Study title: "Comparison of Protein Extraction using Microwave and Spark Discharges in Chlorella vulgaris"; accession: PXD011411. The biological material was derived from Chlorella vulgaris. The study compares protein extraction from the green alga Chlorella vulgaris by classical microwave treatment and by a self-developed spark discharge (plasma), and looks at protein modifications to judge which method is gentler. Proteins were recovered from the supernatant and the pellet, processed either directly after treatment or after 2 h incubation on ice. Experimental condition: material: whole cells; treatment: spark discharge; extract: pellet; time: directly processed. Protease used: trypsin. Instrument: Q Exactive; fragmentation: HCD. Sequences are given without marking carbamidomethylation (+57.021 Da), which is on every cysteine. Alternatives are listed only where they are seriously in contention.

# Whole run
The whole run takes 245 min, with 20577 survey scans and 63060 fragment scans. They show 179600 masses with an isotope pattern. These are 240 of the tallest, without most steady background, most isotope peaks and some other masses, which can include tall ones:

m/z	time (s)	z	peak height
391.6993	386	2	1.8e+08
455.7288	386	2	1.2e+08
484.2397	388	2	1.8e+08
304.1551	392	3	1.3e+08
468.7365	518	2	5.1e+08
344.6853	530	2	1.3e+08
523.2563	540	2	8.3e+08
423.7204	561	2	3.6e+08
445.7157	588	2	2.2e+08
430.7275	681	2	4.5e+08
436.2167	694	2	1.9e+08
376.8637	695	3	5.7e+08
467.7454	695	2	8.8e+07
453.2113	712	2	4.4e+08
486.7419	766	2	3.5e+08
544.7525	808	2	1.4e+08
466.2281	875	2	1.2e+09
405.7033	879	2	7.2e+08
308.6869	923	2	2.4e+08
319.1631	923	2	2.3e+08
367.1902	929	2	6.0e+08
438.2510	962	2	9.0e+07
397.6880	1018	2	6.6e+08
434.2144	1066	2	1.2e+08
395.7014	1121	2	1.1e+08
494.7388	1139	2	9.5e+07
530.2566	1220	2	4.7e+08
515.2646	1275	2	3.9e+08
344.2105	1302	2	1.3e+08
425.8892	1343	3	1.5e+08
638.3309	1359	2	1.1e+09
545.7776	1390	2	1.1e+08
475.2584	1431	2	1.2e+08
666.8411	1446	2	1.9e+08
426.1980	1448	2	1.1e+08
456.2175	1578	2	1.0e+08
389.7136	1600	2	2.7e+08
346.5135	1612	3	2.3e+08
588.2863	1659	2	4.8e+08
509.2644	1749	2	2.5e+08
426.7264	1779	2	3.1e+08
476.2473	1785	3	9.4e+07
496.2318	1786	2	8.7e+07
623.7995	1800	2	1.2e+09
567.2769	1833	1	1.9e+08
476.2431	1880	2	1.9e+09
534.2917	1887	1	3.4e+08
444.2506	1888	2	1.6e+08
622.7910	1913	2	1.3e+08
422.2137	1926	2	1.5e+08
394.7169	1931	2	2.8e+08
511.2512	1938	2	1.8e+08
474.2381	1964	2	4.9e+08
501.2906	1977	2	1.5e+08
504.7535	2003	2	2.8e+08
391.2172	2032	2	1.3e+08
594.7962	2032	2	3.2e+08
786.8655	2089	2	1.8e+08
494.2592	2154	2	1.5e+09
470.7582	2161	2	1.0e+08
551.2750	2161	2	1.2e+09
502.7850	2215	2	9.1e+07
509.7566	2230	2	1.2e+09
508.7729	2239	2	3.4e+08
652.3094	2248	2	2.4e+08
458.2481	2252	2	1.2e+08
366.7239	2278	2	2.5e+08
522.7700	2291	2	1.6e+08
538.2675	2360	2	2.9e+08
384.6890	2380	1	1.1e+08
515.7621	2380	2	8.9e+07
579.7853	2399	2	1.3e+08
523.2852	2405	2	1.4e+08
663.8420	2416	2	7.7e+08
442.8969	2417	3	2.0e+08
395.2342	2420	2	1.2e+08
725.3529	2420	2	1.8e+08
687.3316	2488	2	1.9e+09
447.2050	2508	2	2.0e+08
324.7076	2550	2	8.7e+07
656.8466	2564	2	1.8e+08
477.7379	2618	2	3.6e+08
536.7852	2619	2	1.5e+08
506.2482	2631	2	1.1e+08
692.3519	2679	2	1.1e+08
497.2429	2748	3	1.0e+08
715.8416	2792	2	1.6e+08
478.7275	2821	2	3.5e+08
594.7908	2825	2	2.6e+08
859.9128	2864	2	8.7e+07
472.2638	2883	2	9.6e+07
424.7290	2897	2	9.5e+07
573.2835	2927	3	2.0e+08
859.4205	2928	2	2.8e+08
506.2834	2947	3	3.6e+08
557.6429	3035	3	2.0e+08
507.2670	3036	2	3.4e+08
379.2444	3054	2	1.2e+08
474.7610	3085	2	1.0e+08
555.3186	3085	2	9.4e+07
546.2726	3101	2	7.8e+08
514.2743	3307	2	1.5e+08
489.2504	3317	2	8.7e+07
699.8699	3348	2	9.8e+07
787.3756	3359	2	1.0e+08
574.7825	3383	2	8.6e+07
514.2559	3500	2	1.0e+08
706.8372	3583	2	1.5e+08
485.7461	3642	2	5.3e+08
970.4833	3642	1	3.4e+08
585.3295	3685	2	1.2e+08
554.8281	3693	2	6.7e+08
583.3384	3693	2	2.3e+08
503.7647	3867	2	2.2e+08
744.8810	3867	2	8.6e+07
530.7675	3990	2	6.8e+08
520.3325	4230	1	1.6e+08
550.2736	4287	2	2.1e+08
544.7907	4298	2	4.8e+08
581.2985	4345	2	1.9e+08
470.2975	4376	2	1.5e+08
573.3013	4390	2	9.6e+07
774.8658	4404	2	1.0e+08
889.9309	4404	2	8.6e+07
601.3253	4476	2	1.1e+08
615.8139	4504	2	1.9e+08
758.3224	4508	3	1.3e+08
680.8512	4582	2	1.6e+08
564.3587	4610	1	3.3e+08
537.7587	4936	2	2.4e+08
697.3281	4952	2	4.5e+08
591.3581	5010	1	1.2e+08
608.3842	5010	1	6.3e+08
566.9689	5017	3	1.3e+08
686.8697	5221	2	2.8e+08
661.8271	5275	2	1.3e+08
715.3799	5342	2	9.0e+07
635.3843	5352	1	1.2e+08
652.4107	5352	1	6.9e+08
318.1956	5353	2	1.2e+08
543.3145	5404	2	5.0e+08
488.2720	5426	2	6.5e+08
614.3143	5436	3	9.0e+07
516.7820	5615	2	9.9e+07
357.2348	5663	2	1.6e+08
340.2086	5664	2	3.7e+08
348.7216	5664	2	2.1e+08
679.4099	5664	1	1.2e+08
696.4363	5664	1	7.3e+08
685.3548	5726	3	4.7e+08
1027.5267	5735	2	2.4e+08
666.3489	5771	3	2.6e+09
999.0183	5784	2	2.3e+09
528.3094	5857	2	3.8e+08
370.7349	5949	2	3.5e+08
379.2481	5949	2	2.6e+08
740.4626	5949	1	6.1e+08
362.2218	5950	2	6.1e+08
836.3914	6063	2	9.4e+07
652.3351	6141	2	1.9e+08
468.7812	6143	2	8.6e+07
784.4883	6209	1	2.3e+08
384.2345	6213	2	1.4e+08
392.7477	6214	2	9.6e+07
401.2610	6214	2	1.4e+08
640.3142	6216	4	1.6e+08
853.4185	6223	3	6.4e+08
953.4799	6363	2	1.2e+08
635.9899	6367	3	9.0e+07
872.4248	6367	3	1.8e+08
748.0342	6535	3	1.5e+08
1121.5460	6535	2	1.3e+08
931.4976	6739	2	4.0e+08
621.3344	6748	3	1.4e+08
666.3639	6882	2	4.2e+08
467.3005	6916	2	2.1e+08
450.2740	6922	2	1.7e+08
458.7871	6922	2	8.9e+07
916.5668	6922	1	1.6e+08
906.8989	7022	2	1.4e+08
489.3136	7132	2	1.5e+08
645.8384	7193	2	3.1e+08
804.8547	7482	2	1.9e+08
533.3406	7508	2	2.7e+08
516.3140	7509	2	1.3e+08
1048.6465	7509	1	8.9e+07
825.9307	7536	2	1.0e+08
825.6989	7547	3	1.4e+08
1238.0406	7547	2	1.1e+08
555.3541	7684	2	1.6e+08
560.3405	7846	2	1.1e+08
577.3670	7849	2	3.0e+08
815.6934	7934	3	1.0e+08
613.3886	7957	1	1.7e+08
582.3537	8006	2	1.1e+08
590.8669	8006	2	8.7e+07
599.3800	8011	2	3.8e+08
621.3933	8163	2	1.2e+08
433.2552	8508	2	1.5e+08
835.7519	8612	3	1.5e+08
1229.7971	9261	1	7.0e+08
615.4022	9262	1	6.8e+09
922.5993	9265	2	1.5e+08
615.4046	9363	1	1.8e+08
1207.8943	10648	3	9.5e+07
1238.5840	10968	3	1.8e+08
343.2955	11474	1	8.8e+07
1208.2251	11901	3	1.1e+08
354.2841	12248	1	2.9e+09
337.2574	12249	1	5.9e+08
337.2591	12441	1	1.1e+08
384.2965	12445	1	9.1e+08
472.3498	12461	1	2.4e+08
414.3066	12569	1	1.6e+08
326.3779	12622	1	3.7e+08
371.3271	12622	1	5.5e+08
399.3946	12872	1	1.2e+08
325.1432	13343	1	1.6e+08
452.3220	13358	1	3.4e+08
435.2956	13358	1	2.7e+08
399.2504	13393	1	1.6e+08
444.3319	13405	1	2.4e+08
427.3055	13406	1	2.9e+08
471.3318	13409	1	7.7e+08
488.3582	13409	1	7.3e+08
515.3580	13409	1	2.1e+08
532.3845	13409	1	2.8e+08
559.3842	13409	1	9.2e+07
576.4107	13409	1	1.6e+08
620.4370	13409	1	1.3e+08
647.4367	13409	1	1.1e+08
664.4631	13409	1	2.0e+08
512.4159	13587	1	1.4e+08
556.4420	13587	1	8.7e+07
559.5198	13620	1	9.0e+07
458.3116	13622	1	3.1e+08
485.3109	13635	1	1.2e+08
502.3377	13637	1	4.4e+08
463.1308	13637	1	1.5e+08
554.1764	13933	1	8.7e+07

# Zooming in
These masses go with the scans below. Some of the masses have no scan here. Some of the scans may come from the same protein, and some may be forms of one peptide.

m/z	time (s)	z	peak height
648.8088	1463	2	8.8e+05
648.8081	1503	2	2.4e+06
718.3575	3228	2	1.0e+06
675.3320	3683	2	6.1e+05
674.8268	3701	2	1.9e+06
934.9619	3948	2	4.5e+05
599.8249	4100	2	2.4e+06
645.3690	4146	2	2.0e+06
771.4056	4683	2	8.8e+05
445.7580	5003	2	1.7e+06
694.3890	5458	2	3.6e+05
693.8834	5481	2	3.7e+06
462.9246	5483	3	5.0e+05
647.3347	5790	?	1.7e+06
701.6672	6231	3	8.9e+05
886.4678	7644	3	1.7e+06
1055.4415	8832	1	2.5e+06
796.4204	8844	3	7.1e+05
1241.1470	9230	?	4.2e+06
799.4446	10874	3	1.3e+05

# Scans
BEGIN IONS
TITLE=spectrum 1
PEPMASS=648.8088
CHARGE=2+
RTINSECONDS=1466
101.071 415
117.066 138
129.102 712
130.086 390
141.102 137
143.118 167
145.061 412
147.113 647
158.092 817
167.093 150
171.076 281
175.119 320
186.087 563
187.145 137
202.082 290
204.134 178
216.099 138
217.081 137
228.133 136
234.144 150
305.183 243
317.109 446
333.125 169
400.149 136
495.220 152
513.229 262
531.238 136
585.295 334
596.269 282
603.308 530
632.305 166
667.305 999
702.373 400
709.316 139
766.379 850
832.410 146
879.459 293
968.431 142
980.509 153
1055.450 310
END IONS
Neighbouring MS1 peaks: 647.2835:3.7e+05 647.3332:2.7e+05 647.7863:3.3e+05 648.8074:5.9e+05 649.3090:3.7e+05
What each peak is: y1 147.113, y2 234.144, y5 596.269, y6 667.305, y7 766.379, y8 879.459, y9 980.509, b2 145.061, b3 202.082, b4 317.109, b6 531.238, y1-H2O 129.102, y1-NH3 130.086, y6-CH4SO 603.308, y7-CH4SO 702.373, b5-H2O 400.149, b6-H2O 513.229, a2 117.066, int. AN-CO 158.092, int. AN 186.087, int. DT 217.081, int. ANM(+15.99) 333.125
Ranking:
1) SGGDTLVANM(+15.99)TSK | 99%
From: C-factor (D9Q98_005997, A0A9D4TWZ8)

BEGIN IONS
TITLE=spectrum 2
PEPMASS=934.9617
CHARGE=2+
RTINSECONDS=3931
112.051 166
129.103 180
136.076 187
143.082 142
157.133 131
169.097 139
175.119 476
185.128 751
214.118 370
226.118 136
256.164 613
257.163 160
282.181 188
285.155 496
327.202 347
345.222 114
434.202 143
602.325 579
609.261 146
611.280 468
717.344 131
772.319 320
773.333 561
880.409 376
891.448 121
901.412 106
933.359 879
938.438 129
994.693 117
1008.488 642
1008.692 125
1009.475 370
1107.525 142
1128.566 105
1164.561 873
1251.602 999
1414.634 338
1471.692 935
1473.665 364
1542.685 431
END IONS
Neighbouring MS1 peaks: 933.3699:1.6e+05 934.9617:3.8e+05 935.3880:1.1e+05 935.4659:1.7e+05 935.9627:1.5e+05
What each peak is: y1 175.119, y3 345.222, y5 602.325, y6 717.344, y7 880.409, y8 1008.488, y9 1107.525, y10 1164.561, y11 1251.602, y12 1414.634, y13 1471.692, b2 185.128, b3 256.164, b4 327.202, y2-NH3 257.163, a2 157.133, int. AA 143.082, int. AAA 214.118, int. GVQ 285.155, imm Y 136.076
Ranking:
1) IAAAAGYSGVQYDQEAVR | 99%
From: Arginine biosynthesis bifunctional protein ArgJ, chloroplastic (D9Q98_001810, A0A9D4Z0M1)

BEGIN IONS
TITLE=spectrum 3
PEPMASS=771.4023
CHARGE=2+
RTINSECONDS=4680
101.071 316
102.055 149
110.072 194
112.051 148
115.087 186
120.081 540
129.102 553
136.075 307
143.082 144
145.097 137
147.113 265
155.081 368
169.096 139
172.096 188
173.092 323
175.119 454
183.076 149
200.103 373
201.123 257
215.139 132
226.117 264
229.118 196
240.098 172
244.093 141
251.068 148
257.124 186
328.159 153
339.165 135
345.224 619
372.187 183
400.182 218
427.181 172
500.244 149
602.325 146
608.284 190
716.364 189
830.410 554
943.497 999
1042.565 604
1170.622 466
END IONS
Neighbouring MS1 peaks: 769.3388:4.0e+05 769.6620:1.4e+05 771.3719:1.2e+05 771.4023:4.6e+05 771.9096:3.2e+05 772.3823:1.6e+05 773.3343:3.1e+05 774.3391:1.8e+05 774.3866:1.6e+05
What each peak is: y1 175.119, y3 345.224, y6 602.325, y7 716.364, y8 830.410, y9 943.497, y10 1042.565, y11 1170.622, b2 173.092, b4 372.187, b5 500.244, b2-H2O 155.081, b3-H2O 226.117, a2 145.097, int. AA-CO 115.087, int. AA 143.082, int. AQ 200.103, int. ADG 244.093, int. QQ 257.124, int. AQQ 328.159, imm Q 101.071
Ranking:
1) ATAQQVLNNAADGLR | 99%
From: Mitochondrial import receptor subunit TOM22 (D9Q98_002479, A0A9D4TTL4)

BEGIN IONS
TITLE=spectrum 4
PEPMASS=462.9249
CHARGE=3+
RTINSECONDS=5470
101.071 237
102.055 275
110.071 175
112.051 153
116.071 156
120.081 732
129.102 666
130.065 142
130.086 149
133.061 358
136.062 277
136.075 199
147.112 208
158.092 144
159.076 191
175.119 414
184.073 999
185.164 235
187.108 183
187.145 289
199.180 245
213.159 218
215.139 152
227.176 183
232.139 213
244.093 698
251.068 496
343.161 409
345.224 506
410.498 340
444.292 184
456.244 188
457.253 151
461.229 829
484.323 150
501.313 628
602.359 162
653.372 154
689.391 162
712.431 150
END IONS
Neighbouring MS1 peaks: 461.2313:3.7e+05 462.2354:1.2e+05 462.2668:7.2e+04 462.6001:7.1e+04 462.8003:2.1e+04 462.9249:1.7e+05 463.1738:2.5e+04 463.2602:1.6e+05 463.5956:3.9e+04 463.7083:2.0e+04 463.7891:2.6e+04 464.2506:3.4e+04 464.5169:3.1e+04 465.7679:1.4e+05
What each peak is: y1 175.119, y2 232.139, y3 345.224, y4 444.292, y5 501.313, y6 602.359, y7 689.391, b2 244.093, b3 343.161, b4 456.244, y1-NH3 158.092, parent-NH3^3 457.253, imm Q 101.071, imm E 102.055
Ranking:
1) DQVLLESTGVIGR | 99%
From: Arginine biosynthesis bifunctional protein ArgJ, chloroplastic (D9Q98_001810, A0A9D4Z0M1)

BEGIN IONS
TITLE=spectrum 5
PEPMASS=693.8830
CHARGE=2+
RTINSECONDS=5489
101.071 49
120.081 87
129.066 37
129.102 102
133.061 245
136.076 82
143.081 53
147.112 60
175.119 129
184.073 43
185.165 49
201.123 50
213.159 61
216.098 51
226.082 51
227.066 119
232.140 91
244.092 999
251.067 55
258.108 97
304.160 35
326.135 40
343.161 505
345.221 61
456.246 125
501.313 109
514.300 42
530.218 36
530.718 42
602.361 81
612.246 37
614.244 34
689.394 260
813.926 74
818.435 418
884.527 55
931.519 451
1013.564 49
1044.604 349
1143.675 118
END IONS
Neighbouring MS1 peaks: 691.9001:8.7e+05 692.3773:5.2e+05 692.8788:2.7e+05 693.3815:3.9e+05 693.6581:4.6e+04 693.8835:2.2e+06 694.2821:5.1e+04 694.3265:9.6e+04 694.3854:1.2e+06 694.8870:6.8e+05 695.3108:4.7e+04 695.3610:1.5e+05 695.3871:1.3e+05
Same neutral mass as scan 4, at another charge and at about the same time. Recurring here: that scan's b3, b4, y1, y2, y3, y5, y6 and y7.
What each peak is: y1 175.119, y2 232.140, y3 345.221, y5 501.313, y6 602.361, y7 689.394, y8 818.435, y9 931.519, y10 1044.604, y11 1143.675, b2 244.092, b3 343.161, b4 456.246, b2-H2O 226.082, b2-NH3 227.066, b3-NH3 326.135, a2 216.098, int. VL-CO 185.165, int. VL 213.159, imm Q 101.071
Ranking:
1) DQVLLESTGVIGR | 99%
From: Arginine biosynthesis bifunctional protein ArgJ, chloroplastic (D9Q98_001810, A0A9D4Z0M1)

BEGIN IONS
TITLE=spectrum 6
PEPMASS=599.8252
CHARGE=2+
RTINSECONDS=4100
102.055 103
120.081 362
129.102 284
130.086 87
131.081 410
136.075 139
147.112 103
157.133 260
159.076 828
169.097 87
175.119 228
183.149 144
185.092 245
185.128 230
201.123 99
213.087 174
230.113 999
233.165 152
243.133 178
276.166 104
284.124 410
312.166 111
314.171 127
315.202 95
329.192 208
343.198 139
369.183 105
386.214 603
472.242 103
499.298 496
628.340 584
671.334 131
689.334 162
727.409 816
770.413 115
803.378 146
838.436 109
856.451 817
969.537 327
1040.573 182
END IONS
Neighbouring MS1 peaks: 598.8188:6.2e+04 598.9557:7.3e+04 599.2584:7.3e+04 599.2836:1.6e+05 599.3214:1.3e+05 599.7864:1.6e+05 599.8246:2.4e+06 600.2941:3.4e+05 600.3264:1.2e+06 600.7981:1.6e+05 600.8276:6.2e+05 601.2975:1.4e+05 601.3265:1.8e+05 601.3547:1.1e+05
What each peak is: y1 175.119, y3 329.192, y4 386.214, y5 499.298, y6 628.340, y7 727.409, y8 856.451, y9 969.537, y10 1040.573, b2 159.076, b3 230.113, b4 343.198, b5 472.242, y3-NH3 312.166, y8-H2O 838.436, a2 131.081, a4 315.202, int. AL-CO 157.133, int. AL 185.128, int. LE 243.133, int. ALE 314.171, imm E 102.055
Ranking:
1) SAALEVELGPGR | 99%
From: Arginine biosynthesis bifunctional protein ArgJ, chloroplastic (D9Q98_001810, A0A9D4Z0M1)

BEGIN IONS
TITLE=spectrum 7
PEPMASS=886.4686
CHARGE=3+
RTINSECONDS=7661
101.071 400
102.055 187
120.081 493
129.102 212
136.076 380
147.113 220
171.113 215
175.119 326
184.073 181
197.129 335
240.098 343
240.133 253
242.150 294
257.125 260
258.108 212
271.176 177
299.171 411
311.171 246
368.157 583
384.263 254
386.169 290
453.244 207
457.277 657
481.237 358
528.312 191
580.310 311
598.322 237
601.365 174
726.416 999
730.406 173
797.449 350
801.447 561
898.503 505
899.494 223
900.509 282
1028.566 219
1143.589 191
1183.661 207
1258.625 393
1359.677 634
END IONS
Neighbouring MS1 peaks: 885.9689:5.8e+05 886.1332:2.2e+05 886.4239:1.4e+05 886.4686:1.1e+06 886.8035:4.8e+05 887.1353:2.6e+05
What each peak is: y1 147.113, y5 457.277, y6 528.312, y8 726.416, y9 797.449, y10 898.503, y13 1183.661, b2 258.108, b3 386.169, b5 598.322, y1-H2O 129.102, y3-H2O 271.176, b2-H2O 240.098, b3-H2O 368.157, b4-H2O 481.237, b5-H2O 580.310, a1 102.055, int. APA 240.133, int. QL 242.150, int. QQ 257.125, int. APAA 311.171, imm Q 101.071, imm F 120.081
Ranking:
1) EQQLVEFETQQLTALTAPTAPAAAK via the M+1 peak | 90%
From: Mitochondrial import receptor subunit TOM22 (D9Q98_002479, A0A9D4TTL4)

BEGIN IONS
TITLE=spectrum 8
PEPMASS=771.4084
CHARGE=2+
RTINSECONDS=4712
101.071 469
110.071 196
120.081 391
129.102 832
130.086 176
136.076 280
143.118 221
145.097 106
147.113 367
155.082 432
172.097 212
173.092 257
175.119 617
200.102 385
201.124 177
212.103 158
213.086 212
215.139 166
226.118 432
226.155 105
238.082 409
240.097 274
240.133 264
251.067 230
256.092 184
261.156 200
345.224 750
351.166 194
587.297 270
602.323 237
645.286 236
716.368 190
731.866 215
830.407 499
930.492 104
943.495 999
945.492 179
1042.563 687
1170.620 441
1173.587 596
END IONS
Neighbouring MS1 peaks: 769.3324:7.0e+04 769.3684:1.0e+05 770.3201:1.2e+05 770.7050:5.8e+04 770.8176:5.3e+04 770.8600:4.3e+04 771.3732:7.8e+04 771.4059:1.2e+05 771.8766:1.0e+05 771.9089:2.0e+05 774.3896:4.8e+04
Same precursor as scan 3. Shared peaks include scan 3's y1, y3, y6, y7, y8, y9, y10 and y11.
What each peak is: y1 175.119, y3 345.224, y6 602.323, y7 716.368, y8 830.407, y9 943.495, y10 1042.563, y11 1170.620, b2 173.092, b2-H2O 155.082, b3-H2O 226.118, a2 145.097, int. AQ 200.102, imm Q 101.071
Ranking:
1) ATAQQVLNNAADGLR | 99%
From: Mitochondrial import receptor subunit TOM22 (D9Q98_002479, A0A9D4TTL4)

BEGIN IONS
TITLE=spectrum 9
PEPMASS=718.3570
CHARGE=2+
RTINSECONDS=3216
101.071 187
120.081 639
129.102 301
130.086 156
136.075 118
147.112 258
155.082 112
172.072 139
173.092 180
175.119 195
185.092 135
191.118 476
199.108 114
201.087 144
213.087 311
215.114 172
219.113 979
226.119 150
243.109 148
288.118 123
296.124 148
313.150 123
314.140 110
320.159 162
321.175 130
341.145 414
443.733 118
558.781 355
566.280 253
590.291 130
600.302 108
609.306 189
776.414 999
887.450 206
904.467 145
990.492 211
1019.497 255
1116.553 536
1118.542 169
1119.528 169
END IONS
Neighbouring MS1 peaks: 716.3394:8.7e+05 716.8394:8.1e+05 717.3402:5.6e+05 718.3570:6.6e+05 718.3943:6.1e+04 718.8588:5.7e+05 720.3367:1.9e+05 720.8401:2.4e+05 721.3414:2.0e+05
What each peak is: y1 147.112, y3 321.175, y6 566.280, y8 776.414, y9 904.467, y10 1019.497, y11 1116.553, y11^2 558.781, y12^2 609.306, b2 219.113, b3 320.159, y1-H2O 129.102, y1-NH3 130.086, y9-NH3 887.450, y9-H2O^2 443.733, y12-H2O^2 600.302, a2 191.118, int. AT-H2O 155.082, int. AT 173.092, int. PD-CO 185.092, int. TP 199.108, int. PD 213.087, int. QP 226.119, int. PDQ 341.145, imm Q 101.071, imm F 120.081
Ranking:
1) FATPDQPLSSASSK | 99%
From: CBS domain-containing protein (D9Q98_005544, A0A9D4TM60)

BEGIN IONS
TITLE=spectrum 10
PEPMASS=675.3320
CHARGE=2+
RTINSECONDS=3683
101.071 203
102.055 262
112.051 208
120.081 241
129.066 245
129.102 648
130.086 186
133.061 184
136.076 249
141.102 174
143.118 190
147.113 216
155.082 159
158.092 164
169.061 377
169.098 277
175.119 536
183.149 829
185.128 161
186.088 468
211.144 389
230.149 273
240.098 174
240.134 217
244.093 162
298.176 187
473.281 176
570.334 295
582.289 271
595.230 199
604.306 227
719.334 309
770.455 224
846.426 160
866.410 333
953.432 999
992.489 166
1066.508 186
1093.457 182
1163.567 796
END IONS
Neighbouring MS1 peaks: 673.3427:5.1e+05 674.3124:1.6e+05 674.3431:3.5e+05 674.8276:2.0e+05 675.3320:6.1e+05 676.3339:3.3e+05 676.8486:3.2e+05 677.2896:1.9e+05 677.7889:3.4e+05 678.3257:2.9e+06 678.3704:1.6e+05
What each peak is: y1 175.119, y6 604.306, y7 719.334, y9 953.432, y10 1066.508, y11 1163.567, y11^2 582.289, b2 186.088, b2-NH3 169.061, a2 158.092, int. PL-CO 183.149, int. PL 211.144, int. PLS 298.176, imm Q 101.071, imm E 102.055, imm F 120.081
Ranking:
1) GQPLSFDEAAASR via the M+1 peak | 99%
From: Arginine biosynthesis bifunctional protein ArgJ, chloroplastic (D9Q98_001810, A0A9D4Z0M1)

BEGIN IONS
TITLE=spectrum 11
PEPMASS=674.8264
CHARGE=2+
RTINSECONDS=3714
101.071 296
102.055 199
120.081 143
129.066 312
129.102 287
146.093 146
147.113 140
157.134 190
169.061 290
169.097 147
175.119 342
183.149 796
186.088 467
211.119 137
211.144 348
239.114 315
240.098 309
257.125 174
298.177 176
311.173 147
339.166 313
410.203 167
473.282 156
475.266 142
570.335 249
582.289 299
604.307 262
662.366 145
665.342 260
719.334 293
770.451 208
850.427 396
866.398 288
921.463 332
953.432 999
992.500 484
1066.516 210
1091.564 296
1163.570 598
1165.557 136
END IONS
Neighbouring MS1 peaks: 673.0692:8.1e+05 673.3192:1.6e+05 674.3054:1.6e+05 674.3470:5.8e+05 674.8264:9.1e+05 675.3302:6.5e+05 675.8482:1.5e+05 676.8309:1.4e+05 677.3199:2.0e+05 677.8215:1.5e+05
What each peak is: y1 175.119, y5 475.266, y6 604.307, y7 719.334, y8 866.398, y9 953.432, y10 1066.516, y11 1163.570, y11^2 582.289, b2 186.088, b2-NH3 169.061, int. PLS 298.177, imm Q 101.071, imm E 102.055, imm F 120.081
Ranking:
1) GQPLSFDEAAASR | 99%
From: Arginine biosynthesis bifunctional protein ArgJ, chloroplastic (D9Q98_001810, A0A9D4Z0M1)
Probable second peptide in the scan: QQVAAGMGIYGPR, charge 2, m/z 674.35; its peaks: b2 257.125, y6 662.366, y8 850.427, y9 921.463, y10 992.500, y11 1091.564

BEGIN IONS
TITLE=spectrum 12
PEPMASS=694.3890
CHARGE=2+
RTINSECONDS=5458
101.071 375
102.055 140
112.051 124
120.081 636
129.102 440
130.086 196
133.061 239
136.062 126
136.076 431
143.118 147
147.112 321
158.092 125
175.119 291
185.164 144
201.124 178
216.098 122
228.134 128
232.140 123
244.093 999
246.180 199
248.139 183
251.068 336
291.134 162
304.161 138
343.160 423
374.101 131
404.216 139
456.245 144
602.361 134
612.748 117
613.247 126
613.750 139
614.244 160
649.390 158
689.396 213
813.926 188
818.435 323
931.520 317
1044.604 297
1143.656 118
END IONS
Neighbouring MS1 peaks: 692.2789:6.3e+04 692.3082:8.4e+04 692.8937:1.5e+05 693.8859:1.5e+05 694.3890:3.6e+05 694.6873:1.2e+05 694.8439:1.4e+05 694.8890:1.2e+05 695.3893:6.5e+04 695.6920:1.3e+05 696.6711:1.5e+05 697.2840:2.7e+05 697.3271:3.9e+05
What each peak is: y1 175.119, y2 232.140, y6 602.361, y7 689.396, y8 818.435, y9 931.520, y10 1044.604, b2 244.093, b3 343.160, b4 456.245, y1-NH3 158.092, a2 216.098, imm Q 101.071, imm E 102.055
Ranking:
1) DQVLLESTGVIGR via the M+1 peak | 90%
From: Arginine biosynthesis bifunctional protein ArgJ, chloroplastic (D9Q98_001810, A0A9D4Z0M1)

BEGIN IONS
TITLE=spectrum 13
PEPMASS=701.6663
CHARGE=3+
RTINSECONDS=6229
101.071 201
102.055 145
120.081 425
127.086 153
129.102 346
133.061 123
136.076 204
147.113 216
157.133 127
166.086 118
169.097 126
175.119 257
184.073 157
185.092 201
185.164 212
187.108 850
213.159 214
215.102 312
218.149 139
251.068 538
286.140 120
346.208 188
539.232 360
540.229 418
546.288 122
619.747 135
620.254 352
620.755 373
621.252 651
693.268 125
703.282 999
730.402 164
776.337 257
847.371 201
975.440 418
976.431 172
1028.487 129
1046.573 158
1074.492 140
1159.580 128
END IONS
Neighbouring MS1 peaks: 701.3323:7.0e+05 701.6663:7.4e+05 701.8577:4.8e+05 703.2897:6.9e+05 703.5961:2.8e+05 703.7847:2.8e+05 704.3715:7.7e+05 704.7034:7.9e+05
What each peak is: no assignments
Ranking: unidentified

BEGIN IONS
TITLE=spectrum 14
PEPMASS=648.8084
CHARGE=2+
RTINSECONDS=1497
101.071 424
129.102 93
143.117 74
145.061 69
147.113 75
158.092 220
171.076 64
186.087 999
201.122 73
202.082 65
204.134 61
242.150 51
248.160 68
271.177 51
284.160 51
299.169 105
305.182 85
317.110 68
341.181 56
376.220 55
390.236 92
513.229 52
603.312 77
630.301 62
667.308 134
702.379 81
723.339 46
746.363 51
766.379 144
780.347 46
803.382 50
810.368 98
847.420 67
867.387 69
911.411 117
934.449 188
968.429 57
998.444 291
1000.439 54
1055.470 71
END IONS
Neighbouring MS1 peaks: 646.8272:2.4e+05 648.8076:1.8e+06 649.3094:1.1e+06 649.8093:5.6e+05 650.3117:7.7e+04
The same precursor as scan 1. Recurring here: that scan's b2, b3, b4, y1, y6 and y7.
What each peak is: y1 147.113, y6 667.308, y7 766.379, b2 145.061, b3 202.082, b4 317.110, y1-H2O 129.102, y6-CH4SO 603.312, y7-CH4SO 702.379, b6-H2O 513.229
Ranking:
1) SGGDTLVANM(+15.99)TSK | 90%
From: C-factor (D9Q98_005997, A0A9D4TWZ8)

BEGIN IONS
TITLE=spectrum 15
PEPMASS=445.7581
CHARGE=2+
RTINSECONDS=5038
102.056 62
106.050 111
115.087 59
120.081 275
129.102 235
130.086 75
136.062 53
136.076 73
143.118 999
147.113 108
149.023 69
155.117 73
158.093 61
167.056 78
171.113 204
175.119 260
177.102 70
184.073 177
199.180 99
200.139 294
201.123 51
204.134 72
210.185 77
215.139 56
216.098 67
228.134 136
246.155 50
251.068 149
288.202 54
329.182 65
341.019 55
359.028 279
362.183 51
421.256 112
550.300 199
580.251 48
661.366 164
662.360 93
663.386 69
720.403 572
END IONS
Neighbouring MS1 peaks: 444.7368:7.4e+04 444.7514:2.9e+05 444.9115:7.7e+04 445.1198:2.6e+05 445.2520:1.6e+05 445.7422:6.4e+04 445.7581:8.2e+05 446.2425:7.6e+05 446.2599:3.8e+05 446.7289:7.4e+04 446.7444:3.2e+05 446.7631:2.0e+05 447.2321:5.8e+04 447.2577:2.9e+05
What each peak is: y1 175.119, y3 421.256, y4 550.300, y5 663.386, y6 720.403, b2 171.113, b3 228.134, y1-NH3 158.093, a2 143.118, a3 200.139, imm E 102.056, imm F 120.081
Ranking:
1) GIGLEFVR | 95%
From: C-factor (D9Q98_005997, A0A9D4TWZ8)

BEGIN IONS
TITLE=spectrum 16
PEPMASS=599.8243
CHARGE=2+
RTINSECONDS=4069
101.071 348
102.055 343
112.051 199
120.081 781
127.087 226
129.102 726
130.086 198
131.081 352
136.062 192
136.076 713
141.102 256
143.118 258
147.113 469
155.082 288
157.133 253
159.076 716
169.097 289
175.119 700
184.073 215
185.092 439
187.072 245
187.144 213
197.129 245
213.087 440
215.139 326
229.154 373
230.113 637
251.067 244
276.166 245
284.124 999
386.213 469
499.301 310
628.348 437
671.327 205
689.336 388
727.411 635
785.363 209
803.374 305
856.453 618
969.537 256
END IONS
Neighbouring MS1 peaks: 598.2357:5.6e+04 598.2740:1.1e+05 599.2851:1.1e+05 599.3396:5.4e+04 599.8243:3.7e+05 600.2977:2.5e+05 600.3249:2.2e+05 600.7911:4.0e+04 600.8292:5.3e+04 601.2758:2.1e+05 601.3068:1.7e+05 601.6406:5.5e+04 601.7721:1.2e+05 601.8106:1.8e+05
Same precursor as scan 6. Shared peaks include scan 6's b3, y1, y4, y5, y6, y7, y8 and y9.
What each peak is: y1 175.119, y4 386.213, y5 499.301, y6 628.348, y7 727.411, y8 856.453, y9 969.537, b2 159.076, b3 230.113, a2 131.081, imm E 102.055
Ranking:
1) SAALEVELGPGR | 99%
From: Arginine biosynthesis bifunctional protein ArgJ, chloroplastic (D9Q98_001810, A0A9D4Z0M1)

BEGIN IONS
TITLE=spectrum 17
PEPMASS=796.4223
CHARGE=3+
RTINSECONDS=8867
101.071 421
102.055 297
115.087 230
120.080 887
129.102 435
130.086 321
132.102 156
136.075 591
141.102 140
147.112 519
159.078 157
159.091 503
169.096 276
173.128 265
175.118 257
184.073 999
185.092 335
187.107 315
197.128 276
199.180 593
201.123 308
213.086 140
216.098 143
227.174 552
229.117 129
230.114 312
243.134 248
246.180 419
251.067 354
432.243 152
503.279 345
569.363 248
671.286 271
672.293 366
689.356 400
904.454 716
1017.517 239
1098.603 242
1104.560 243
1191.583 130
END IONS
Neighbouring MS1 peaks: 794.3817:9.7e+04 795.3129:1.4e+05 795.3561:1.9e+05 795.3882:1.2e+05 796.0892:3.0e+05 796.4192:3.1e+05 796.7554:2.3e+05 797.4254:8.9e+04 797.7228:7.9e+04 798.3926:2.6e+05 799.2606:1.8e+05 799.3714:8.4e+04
What each peak is: y1 147.112, y2 246.180, y4 432.243, y5 503.279, y6 689.356, y8 904.454, y9 1017.517, y10 1104.560, y11 1191.583, b2 227.174, b5 569.363, b10 1098.603, y1-H2O 129.102, y1-NH3 130.086, y5-H2O^2 243.134, a2 199.180, int. VS-H2O 169.096, int. SI-CO 173.128, int. PS 185.092, int. VS 187.107, int. SI 201.123, int. DP 213.086, int. SQ 216.098, int. LD 229.117, int. TQ 230.114, imm Q 101.071, imm W 159.091
Ranking:
1) LLLTQLDVSDPSSISQWAADVK via the M+1 peak | 99%
From: C-factor (D9Q98_005997, A0A9D4TWZ8)

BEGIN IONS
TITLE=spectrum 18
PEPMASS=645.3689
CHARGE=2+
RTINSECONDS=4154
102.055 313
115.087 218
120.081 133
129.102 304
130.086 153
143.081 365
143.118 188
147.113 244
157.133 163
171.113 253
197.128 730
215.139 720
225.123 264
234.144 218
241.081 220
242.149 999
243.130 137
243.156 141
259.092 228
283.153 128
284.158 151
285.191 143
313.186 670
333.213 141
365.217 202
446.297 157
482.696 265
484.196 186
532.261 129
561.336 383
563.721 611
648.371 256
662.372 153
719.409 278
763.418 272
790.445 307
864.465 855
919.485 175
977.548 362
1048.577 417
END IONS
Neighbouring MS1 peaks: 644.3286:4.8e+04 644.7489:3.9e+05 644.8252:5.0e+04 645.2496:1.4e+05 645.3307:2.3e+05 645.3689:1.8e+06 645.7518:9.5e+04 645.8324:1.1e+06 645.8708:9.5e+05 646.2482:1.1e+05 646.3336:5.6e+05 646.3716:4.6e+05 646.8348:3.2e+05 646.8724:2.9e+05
What each peak is: y1 147.113, y2 234.144, y3 333.213, y4 446.297, y6 662.372, y7 763.418, y8 864.465, y9 977.548, y10 1048.577, b2 143.081, b3 242.149, b4 313.186, y1-H2O 129.102, y1-NH3 130.086, a2 115.087, a4 285.191, int. AV-CO 143.118, int. AV 171.113, int. IT-H2O 197.128, int. IT 215.139
Ranking:
1) AAVAITTTDLVSK | 99%
From: Arginine biosynthesis bifunctional protein ArgJ, chloroplastic (D9Q98_001810, A0A9D4Z0M1)
Probable second peptide in the scan: ELEEAASPVFAK, charge 2, m/z 645.83; its peaks: y3 365.217, y5 561.336, y6 648.371, y7 719.409, y8 790.445, y9 919.485

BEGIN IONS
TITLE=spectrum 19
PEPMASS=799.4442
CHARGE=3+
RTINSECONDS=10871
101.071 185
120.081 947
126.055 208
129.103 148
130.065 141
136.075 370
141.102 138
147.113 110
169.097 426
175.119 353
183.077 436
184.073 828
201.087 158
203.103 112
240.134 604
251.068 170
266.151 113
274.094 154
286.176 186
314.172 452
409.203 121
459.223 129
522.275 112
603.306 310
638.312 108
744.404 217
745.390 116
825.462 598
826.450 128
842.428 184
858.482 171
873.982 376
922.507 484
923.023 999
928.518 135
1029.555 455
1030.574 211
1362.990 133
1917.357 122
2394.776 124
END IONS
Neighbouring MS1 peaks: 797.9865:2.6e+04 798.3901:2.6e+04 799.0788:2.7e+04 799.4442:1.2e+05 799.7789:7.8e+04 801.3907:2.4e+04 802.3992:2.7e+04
What each peak is: y1 175.119, y6 744.404, y8 928.518, y9 1029.555, y15^2 825.462, y16^2 873.982, y17^2 922.507, b2 201.087, b3 314.172, b2-H2O 183.077, b9-H2O 826.450, a3 286.176, int. PAA 240.134, int. APP 266.151, int. PPVD 409.203, imm Q 101.071
Ranking:
1) (+42.01)-SALPAAPPPPVDLVTALQEQLAR | 90%
From: Mediator of RNA polymerase II transcription subunit 21 (D9Q98_008444, A0A9D4TGN8)

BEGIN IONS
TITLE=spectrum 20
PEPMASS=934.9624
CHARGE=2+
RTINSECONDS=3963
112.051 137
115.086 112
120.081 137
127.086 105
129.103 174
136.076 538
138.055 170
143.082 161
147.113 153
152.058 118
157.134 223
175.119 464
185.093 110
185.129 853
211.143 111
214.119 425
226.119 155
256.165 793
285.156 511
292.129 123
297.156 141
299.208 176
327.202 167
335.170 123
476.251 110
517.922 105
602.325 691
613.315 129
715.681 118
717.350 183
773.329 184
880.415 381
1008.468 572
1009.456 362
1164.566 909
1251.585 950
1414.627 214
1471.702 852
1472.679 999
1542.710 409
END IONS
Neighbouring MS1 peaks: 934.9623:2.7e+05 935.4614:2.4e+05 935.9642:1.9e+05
Same precursor as scan 2. The peaks in common include scan 2's b4, y1, y5, y6, y7, y8, y10 and y11.
What each peak is: y1 175.119, y5 602.325, y6 717.350, y7 880.415, y8 1008.468, y10 1164.566, y11 1251.585, y14 1542.710, b2 185.129, b3 256.165, b4 327.202, a2 157.134, a4 299.208, int. AA-CO 115.086, int. AA 143.082, int. AAA 214.119, int. GVQ 285.156, int. QY 292.129, imm Y 136.076
Ranking:
1) IAAAAGYSGVQYDQEAVR | 99%
From: Arginine biosynthesis bifunctional protein ArgJ, chloroplastic (D9Q98_001810, A0A9D4Z0M1)

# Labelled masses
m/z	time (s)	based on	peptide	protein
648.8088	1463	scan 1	SGGDTLVANM(+15.99)TSK	C-factor (A0A9D4TWZ8)
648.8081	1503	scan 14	SGGDTLVANM(+15.99)TSK	C-factor (A0A9D4TWZ8)
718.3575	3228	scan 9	FATPDQPLSSASSK	CBS domain-containing protein (A0A9D4TM60)
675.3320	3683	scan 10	GQPLSFDEAAASR via the M+1 peak	Arginine biosynthesis bifunctional protein ArgJ, chloroplastic (A0A9D4Z0M1)
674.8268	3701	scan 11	GQPLSFDEAAASR	Arginine biosynthesis bifunctional protein ArgJ, chloroplastic (A0A9D4Z0M1)
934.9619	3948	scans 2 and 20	IAAAAGYSGVQYDQEAVR	Arginine biosynthesis bifunctional protein ArgJ, chloroplastic (A0A9D4Z0M1)
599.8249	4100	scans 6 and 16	SAALEVELGPGR	Arginine biosynthesis bifunctional protein ArgJ, chloroplastic (A0A9D4Z0M1)
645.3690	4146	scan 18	AAVAITTTDLVSK	Arginine biosynthesis bifunctional protein ArgJ, chloroplastic (A0A9D4Z0M1)
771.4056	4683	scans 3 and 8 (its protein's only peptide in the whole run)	ATAQQVLNNAADGLR	Mitochondrial import receptor subunit TOM22 (A0A9D4TTL4) (rests on one peptide)
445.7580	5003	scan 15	GIGLEFVR	C-factor (A0A9D4TWZ8)
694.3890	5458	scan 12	DQVLLESTGVIGR via the M+1 peak	Arginine biosynthesis bifunctional protein ArgJ, chloroplastic (A0A9D4Z0M1)
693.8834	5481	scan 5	DQVLLESTGVIGR	Arginine biosynthesis bifunctional protein ArgJ, chloroplastic (A0A9D4Z0M1)
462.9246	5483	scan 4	DQVLLESTGVIGR	Arginine biosynthesis bifunctional protein ArgJ, chloroplastic (A0A9D4Z0M1)
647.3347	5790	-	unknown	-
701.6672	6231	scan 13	unknown	-
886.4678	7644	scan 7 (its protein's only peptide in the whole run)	EQQLVEFETQQLTALTAPTAPAAAK via the M+1 peak	Mitochondrial import receptor subunit TOM22 (A0A9D4TTL4) (rests on one peptide)
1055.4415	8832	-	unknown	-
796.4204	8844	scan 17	LLLTQLDVSDPSSISQWAADVK via the M+1 peak	C-factor (A0A9D4TWZ8)
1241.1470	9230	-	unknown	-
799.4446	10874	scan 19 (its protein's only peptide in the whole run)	(+42.01)-SALPAAPPPPVDLVTALQEQLAR	Mediator of RNA polymerase II transcription subunit 21 (A0A9D4TGN8) (rests on one peptide)

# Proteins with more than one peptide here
- Scans 1, 14, 15 and 17: 3 peptides of C-factor (D9Q98_005997, A0A9D4TWZ8). These scans cover residues 16-23, 56-77 and 135-147 of its 239 residues.
- Scans 2, 4, 5, 6, 10, 11, 12, 16, 18 and 20: 5 peptides of Arginine biosynthesis bifunctional protein ArgJ, chloroplastic (D9Q98_001810, A0A9D4Z0M1). These scans cover residues 195-207, 235-259, 412-429 and 441-453 of its 498 residues.
- Scans 3, 7 and 8: 2 peptides of Mitochondrial import receptor subunit TOM22 (D9Q98_002479, A0A9D4TTL4). These scans cover residues 2-16 and 47-71 of its 71 residues.